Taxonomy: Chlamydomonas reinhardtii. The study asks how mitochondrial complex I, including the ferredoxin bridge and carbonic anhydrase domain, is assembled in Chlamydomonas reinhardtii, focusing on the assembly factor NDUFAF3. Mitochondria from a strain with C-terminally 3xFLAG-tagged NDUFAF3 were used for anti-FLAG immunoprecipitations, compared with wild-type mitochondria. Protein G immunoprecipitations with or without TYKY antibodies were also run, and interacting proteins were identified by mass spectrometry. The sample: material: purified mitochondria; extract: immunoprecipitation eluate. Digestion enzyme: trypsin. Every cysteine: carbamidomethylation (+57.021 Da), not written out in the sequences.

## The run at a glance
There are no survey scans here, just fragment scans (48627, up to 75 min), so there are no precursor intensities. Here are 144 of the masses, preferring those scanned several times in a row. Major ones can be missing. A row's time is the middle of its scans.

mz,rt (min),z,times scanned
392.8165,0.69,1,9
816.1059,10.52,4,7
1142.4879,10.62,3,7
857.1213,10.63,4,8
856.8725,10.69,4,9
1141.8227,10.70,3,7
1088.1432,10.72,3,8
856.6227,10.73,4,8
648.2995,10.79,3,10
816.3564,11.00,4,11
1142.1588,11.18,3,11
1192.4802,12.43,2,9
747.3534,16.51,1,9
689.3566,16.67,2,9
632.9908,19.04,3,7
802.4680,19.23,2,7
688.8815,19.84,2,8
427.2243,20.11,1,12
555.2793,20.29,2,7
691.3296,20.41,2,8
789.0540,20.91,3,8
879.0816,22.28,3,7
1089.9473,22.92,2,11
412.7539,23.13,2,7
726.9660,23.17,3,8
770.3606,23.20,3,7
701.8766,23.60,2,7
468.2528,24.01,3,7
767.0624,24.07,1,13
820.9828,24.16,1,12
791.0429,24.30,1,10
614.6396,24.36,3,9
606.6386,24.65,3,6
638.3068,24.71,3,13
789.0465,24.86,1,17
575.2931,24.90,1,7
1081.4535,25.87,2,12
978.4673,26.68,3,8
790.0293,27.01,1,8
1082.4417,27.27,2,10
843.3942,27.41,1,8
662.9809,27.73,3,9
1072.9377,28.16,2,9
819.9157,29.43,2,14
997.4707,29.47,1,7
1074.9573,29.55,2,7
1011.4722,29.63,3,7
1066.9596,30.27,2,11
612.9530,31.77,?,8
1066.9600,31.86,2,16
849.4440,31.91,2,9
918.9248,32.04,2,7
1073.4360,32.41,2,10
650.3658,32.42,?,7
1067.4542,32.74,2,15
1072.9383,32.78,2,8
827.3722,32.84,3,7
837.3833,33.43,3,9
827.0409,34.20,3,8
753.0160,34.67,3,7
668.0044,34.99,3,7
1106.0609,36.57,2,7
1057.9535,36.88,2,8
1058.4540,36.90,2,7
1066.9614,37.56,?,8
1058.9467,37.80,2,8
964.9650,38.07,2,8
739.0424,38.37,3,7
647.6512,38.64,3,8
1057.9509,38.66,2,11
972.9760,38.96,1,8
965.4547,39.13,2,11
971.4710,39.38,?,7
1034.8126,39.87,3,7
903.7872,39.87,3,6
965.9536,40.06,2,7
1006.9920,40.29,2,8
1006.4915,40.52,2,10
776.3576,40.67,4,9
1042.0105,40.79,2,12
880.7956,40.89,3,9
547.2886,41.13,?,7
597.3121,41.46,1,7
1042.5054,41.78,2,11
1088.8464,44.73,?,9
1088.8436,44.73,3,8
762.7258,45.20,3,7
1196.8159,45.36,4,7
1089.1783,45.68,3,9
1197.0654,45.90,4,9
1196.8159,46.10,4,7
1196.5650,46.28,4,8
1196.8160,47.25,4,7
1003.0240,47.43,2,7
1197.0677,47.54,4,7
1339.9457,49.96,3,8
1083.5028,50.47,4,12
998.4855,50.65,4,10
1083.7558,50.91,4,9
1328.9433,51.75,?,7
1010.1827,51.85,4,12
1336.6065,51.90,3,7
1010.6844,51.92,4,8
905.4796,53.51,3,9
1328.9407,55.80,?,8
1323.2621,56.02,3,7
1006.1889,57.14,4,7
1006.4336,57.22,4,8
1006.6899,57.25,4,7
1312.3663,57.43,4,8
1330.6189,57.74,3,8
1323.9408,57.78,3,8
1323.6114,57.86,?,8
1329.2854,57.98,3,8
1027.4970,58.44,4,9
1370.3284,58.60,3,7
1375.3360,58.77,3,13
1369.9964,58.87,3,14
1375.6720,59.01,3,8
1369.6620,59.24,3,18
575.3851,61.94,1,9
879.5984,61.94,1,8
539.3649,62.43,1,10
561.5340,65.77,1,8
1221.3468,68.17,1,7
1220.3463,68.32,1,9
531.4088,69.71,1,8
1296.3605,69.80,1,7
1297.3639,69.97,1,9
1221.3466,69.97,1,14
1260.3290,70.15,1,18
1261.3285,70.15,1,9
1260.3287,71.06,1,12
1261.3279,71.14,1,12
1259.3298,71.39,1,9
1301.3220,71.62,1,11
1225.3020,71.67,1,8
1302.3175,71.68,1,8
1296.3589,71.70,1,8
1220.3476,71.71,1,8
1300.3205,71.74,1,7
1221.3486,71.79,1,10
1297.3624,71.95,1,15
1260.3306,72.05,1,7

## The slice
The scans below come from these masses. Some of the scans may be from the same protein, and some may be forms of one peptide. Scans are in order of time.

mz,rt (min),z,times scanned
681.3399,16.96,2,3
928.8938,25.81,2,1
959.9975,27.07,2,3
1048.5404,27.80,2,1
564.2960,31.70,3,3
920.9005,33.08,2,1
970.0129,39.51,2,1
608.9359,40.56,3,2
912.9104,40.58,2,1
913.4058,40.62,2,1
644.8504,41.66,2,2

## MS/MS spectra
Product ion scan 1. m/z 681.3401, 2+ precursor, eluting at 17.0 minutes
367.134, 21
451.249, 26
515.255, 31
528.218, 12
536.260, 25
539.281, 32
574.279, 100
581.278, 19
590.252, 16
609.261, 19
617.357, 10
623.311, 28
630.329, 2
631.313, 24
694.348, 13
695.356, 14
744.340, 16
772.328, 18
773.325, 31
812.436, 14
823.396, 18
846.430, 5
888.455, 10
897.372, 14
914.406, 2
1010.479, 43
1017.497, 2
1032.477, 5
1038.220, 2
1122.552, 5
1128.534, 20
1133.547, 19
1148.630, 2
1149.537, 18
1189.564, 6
Proposed peptide: TLHDNLEYAASK
Confidence: 0.99
Labelled peaks:
574.279	y10++
1010.479	y9+
539.281	y5+
367.134	internal HDN
1128.534	b10+
581.278	b5+
823.396	b7+
694.348	b6+

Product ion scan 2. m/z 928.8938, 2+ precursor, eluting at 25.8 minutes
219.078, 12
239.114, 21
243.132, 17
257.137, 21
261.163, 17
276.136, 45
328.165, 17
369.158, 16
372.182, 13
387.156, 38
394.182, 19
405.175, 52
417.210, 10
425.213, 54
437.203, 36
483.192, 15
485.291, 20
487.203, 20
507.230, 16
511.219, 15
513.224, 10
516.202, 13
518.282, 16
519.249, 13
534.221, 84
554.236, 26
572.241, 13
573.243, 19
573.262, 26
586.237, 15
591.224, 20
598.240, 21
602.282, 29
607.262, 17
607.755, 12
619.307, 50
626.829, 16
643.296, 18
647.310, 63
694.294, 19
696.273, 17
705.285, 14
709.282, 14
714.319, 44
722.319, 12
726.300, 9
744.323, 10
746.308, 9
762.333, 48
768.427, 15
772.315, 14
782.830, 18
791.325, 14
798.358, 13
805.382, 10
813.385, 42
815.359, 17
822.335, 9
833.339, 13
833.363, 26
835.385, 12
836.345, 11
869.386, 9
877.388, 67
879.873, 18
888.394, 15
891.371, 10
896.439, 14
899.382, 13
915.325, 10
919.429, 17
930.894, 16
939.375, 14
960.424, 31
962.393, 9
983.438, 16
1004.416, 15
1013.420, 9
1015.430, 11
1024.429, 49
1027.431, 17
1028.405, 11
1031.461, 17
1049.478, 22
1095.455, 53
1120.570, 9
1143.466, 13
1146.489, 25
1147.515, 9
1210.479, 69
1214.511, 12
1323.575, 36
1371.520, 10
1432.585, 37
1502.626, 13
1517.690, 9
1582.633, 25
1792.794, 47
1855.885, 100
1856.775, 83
Proposed peptide: FQEELDAM[Oxidation]YAAM[Oxidation]PATH
Confidence: 0.99
Labelled peaks:
534.221	b4+
1856.775	p+
1210.479	y11+
877.388	y8+
647.310	b5+
425.213	y4+
1095.455	y10+
405.175	b3+
619.307	a5+
1024.429	y9+
762.333	b6+
276.136	b2+
714.319	y7+
813.385	y8-CH4SO+
1432.585	b12+
1323.575	y12+
960.424	y9-CH4SO+
554.236	y5-H2O+
833.363	b7+
1146.489	y11-CH4SO+
1582.633	b14-H2O+
239.114	y2-H2O+
487.203	internal EELD
643.296	y6+
328.165	y3+
243.132	internal EL
815.359	b7-H2O+
1031.461	y10-CH4SO+
791.325	y14++
1143.466	b9+
572.241	y5+
516.202	b4-H2O+
219.078	internal AM[Oxidation]
1214.511	b10+
744.323	b6-H2O+
962.393	b8-H2O+

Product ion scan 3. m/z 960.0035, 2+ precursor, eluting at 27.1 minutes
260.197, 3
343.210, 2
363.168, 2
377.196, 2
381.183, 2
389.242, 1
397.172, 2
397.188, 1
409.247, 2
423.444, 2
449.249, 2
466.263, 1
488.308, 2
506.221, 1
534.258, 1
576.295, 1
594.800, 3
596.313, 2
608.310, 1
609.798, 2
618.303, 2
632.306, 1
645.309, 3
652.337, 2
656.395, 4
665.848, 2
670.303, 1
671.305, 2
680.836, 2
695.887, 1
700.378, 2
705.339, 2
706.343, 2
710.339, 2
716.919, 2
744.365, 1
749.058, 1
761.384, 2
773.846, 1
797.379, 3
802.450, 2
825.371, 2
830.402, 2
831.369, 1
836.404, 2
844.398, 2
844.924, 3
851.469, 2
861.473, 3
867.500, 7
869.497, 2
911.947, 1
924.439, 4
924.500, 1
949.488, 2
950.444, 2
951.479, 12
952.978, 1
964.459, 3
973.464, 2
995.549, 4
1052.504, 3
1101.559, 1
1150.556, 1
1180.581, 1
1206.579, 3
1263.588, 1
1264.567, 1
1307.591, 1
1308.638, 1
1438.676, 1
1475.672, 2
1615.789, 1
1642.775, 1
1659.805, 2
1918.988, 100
Proposed peptide: AEDLTTGHVGAPNPAVEIK
Confidence: 0.99
Labelled peaks:
1918.988	p+
951.479	p-NH3++
867.500	y8+
924.439	b9+
656.395	y6+
995.549	y10+
797.379	a8+
260.197	y2+
1052.504	b11+
830.402	b17++
680.836	b14++
802.450	y16++
488.308	y4+
825.371	b8+
1659.805	b17+
670.303	b7-H2O+
1263.588	b13+
632.306	b13++
1642.775	b17-NH3+
389.242	y3+

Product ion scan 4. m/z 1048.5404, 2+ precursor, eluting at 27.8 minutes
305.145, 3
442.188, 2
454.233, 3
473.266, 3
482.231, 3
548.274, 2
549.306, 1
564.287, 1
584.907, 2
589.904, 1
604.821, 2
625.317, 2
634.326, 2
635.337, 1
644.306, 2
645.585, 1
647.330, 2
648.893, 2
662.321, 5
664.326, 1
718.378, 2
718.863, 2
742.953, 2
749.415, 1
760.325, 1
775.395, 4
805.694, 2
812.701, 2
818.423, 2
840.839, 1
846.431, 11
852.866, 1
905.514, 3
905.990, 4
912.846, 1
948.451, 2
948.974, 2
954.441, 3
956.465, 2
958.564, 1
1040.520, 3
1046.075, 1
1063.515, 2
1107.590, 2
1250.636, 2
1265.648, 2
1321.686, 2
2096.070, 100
Proposed peptide: LAQGEYIAPEKIENTYTR
Confidence: 0.60
Labelled peaks:
2096.070	p+
846.431	b8+
662.321	b6+
775.395	b7+
482.231	b5-NH3+
644.306	b6-H2O+
956.465	y16++
1321.686	y11+
1250.636	y10+

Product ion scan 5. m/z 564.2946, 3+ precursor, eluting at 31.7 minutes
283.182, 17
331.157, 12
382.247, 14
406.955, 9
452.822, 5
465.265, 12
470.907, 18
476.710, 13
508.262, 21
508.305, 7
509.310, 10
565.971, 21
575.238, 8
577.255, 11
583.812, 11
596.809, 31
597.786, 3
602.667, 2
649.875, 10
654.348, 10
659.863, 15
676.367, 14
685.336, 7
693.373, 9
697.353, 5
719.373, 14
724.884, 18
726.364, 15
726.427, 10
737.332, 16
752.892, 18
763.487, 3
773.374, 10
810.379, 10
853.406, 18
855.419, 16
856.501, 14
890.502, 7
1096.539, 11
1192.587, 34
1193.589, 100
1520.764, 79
Proposed peptide: GIAGSLPELCANPHVR
Confidence: 0.90
Labelled peaks:
1520.764	y14+
1192.587	y10+
596.809	y10++
853.406	y7+
693.373	y6+
508.305	y4+

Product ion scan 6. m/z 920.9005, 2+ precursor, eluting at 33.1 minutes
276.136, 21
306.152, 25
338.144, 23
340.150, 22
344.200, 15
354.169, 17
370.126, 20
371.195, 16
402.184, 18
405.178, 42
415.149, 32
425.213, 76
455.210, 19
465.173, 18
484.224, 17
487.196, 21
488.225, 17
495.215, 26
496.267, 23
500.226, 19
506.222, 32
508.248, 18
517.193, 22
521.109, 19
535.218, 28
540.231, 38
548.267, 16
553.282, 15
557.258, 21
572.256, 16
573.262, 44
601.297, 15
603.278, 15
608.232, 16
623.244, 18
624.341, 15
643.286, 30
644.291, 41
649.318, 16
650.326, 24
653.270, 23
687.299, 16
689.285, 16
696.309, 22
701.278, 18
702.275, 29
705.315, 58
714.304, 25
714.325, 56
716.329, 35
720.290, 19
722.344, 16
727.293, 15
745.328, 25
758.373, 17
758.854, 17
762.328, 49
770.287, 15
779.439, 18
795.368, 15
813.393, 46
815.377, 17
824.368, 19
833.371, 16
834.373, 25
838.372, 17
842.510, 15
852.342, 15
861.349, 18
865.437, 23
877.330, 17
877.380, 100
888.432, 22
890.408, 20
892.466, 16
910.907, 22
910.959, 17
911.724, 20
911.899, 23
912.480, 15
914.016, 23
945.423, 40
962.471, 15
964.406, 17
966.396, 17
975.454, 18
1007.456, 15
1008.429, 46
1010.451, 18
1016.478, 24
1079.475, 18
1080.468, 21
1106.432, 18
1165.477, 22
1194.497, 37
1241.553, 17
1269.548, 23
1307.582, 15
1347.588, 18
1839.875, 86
Relative to scan 2, this peptide measures about 15.99 Da lighter. Shared peaks include scan 2's b2+, b3+, b6+, b7+, y4+, y6+, y7+ and y8+. Shifted by that mass: that scan's y9+ to 1008.429, y10+ to 1079.475, y11+ to 1194.497, y12+ to 1307.582.
Proposed peptide: FQEELDAMYAAM[Oxidation]PATH
Confidence: 0.99
Labelled peaks:
877.380	y8+
425.213	y4+
714.325	y7+
762.328	b6+
813.393	y8-CH4SO+
1008.429	y9+
405.178	b3+
540.231	y10++
1194.497	y11+
643.286	y6+
650.326	y7-CH4SO+
911.899	p-H2O++
1269.548	b11+
517.193	b4-NH3+
696.309	y7-H2O+
276.136	b2+
1079.475	y10+
1241.553	a11+
838.372	y15-H2O++
964.406	b8+
833.371	b7+
572.256	y5+
1307.582	y12+

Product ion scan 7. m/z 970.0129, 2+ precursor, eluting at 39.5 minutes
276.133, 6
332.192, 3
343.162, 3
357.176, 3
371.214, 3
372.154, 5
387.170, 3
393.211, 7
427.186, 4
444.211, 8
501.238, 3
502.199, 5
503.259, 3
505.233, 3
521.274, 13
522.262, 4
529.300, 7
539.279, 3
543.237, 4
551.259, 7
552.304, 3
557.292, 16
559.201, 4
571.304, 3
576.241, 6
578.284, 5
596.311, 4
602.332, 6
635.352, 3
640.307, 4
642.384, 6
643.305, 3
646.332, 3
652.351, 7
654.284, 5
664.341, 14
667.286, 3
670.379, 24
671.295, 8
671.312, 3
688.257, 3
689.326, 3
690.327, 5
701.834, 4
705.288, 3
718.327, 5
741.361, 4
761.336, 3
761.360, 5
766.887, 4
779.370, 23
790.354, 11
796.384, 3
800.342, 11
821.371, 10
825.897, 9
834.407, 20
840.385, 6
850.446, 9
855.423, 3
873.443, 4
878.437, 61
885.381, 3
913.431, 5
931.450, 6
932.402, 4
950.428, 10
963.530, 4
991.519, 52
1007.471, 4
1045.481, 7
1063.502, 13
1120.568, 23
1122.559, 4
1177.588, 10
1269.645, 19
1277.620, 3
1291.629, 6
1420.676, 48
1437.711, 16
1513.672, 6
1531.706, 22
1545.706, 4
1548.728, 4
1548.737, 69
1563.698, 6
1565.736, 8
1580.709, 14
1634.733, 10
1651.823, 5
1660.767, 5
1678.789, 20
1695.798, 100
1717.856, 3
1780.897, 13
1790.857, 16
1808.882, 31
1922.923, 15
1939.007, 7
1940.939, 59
Proposed peptide: no reliable match

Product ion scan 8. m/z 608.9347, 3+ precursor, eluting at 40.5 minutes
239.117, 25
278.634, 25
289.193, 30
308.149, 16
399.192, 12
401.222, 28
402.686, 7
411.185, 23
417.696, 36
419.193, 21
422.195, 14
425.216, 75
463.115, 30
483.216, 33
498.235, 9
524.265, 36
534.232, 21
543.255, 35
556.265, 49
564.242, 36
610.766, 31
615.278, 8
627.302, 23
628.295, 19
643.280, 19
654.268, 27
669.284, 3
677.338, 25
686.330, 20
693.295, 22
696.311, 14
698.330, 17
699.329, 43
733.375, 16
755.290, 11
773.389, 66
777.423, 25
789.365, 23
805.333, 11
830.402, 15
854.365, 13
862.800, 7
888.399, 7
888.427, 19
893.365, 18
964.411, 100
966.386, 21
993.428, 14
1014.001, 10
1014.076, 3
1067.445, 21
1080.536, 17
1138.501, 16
Against scan 6, the neutral mass is about 16.00 Da lighter. The peaks in common include that scan's b8+ and y4+. Moved by the same mass: that scan's y5+ to 556.265, y7+ to 698.330.
Proposed peptide: FQEELDAMYAAMPATH
Confidence: 0.90
Labelled peaks:
964.411	b8+
425.216	y4+
556.265	y5+
239.117	y2-H2O+
278.634	y5++
627.302	y6+
534.232	b4+
698.330	y7+
422.195	y8-H2O++

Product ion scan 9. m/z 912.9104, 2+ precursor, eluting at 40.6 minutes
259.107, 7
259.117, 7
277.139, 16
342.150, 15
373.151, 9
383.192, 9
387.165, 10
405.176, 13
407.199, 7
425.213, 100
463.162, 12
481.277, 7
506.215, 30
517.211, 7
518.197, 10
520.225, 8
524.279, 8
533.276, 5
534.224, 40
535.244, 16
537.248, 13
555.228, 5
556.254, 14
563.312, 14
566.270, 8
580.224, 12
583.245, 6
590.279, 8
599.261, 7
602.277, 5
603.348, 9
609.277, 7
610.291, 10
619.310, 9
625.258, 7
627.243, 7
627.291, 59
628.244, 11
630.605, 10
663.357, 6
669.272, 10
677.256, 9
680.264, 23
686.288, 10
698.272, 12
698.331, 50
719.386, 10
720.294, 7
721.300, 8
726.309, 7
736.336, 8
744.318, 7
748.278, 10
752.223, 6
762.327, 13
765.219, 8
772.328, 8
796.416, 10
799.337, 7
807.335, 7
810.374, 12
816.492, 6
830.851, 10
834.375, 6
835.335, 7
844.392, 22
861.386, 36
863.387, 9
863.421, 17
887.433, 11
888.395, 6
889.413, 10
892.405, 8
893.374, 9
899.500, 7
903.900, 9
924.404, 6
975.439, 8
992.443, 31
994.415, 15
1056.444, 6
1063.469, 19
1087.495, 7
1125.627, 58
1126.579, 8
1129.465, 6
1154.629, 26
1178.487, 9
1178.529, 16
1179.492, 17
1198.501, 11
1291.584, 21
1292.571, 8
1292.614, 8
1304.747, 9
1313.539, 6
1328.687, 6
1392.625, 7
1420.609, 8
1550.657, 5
Same neutral mass as scan 8, at another charge and at about the same time. Shared peaks include scan 8's b4+, y4+, y5+, y6+ and y7+.
Proposed peptide: FQEELDAMYAAMPATH
Confidence: 0.90
Labelled peaks:
425.213	y4+
627.291	y6+
698.331	y7+
534.224	b4+
861.386	y8+
992.443	y9+
1291.584	y12+
1063.469	y10+
556.254	y5+
405.176	b3+
762.327	b6+
1198.501	b10+
830.851	y15-NH3++
387.165	b3-H2O+
1178.487	y11+
903.900	p-H2O++
1420.609	y13+
259.107	b2-NH3+
609.277	y6-H2O+
744.318	b6-H2O+
407.199	y4-H2O+
1550.657	b14-H2O+

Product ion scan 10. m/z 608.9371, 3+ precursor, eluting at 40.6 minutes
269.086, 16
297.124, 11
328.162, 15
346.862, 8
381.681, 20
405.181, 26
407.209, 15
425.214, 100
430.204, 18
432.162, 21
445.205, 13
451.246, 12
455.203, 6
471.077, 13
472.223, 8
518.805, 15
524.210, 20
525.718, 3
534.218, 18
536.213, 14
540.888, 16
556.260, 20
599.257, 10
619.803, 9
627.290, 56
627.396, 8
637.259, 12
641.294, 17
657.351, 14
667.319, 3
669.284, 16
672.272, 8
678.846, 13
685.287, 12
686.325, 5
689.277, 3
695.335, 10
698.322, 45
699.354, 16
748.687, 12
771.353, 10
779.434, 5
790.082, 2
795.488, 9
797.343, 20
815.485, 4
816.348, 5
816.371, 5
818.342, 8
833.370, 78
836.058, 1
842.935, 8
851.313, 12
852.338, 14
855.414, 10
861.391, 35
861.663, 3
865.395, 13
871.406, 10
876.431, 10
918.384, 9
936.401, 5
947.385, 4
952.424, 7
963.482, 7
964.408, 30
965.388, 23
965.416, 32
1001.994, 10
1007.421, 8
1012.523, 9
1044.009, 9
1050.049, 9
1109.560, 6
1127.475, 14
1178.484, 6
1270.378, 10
Same precursor as scan 8 and at about the same time. Shared peaks include scan 8's b8+, y4+, y5+, y6+ and y7+.
Proposed peptide: FQEELDAMYAAMPATH
Confidence: 0.99
Labelled peaks:
425.214	y4+
833.370	b7+
627.290	y6+
698.322	y7+
861.391	y8+
965.416	b8+ isotope
964.408	b8+
405.181	b3+
556.260	y5+
534.218	b4+
328.162	y3+
407.209	y4-H2O+
1127.475	b9+
1178.484	y11+
816.348	b7-NH3+
947.385	b8-NH3+

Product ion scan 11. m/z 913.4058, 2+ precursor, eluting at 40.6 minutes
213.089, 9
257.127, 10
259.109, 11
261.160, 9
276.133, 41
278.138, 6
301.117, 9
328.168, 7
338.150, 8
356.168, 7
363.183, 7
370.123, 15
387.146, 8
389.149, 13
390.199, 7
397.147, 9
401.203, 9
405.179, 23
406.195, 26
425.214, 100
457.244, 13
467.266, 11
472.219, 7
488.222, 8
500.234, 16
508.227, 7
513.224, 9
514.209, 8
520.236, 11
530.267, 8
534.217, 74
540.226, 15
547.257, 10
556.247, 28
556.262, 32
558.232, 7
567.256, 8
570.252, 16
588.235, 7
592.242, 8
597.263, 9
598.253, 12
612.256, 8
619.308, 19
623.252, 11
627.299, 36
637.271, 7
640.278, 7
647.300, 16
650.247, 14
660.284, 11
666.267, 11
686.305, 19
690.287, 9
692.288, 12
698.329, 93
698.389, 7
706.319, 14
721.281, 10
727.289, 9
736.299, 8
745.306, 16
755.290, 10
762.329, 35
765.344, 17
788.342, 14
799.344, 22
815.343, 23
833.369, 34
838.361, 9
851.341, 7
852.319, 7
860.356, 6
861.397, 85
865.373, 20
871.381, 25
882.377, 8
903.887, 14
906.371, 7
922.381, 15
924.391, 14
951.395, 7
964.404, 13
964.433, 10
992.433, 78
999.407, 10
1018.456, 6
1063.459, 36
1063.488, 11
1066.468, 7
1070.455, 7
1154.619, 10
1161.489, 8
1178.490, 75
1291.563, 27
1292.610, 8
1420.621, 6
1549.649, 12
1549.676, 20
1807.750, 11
Proposed peptide: FQEELDAMYAAMPATH with an M+1 precursor
Confidence: 0.99
Labelled peaks:
425.214	y4+
698.329	y7+
861.397	y8+
992.433	y9+
1178.490	y11+
534.217	b4+
276.133	b2+
627.299	y6+
1063.459	y10+
762.329	b6+
833.369	b7+
556.262	y5+
1291.563	y12+
815.343	b7-H2O+
405.179	b3+
1549.676	y14+
619.308	a5+
500.234	internal QEEL
647.300	b5+
745.306	b6-NH3+
903.887	p-H2O++
964.404	b8+
259.109	b2-NH3+
257.127	y2+
328.168	y3+
1420.621	y13+

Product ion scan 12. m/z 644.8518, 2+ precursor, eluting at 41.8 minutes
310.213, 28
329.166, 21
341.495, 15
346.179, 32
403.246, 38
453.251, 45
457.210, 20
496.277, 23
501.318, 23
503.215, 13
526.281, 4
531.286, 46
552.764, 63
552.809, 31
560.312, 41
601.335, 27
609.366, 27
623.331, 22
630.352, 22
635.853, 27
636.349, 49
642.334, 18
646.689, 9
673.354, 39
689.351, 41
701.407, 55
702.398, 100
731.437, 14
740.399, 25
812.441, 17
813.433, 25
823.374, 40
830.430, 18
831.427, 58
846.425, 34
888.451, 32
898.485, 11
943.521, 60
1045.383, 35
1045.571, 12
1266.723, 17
Proposed peptide: LMTLEAVEGLGR
Confidence: 0.90
Labelled peaks:
943.521	y9+
701.407	y7+
636.349	p-NH3++
531.286	y5+
346.179	b3+
635.853	p-H2O++
740.399	b7-H2O+
630.352	y6+
830.430	y8+
812.441	y8-H2O+

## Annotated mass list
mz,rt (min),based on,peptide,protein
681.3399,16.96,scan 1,TLHDNLEYAASK,Long-chain-fatty-acid--CoA ligase (A0A2K3D2U0)
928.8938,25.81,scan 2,FQEELDAM[Oxidation]YAAM[Oxidation]PATH,Long-chain-fatty-acid--CoA ligase (A0A2K3D2U0)
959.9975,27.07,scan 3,AEDLTTGHVGAPNPAVEIK,Long-chain-fatty-acid--CoA ligase (A0A2K3D2U0)
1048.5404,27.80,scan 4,LAQGEYIAPEKIENTYTR (uncertain),"Long-chain-fatty-acid--CoA ligase (A0A2K3D2U0), if the peptide is right"
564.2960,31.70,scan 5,GIAGSLPELCANPHVR,Long-chain-fatty-acid--CoA ligase (A0A2K3D2U0)
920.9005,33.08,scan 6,FQEELDAMYAAM[Oxidation]PATH,Long-chain-fatty-acid--CoA ligase (A0A2K3D2U0)
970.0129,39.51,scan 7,unknown,-
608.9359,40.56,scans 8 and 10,FQEELDAMYAAMPATH,Long-chain-fatty-acid--CoA ligase (A0A2K3D2U0)
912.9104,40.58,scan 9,FQEELDAMYAAMPATH,Long-chain-fatty-acid--CoA ligase (A0A2K3D2U0)
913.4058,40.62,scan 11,FQEELDAMYAAMPATH with an M+1 precursor,Long-chain-fatty-acid--CoA ligase (A0A2K3D2U0)
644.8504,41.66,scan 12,LMTLEAVEGLGR,Long-chain-fatty-acid--CoA ligase (A0A2K3D2U0)

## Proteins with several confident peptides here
- Scans 1, 2, 3, 5, 6, 8, 9, 10, 11 and 12: 5 peptides of Long-chain-fatty-acid--CoA ligase (CHLRE_12g507400v5, A0A2K3D2U0). These scans cover residues 86-97, 240-251, 469-487, 616-631 and 685-700 of its 700 residues. Scan 4 may belong here too.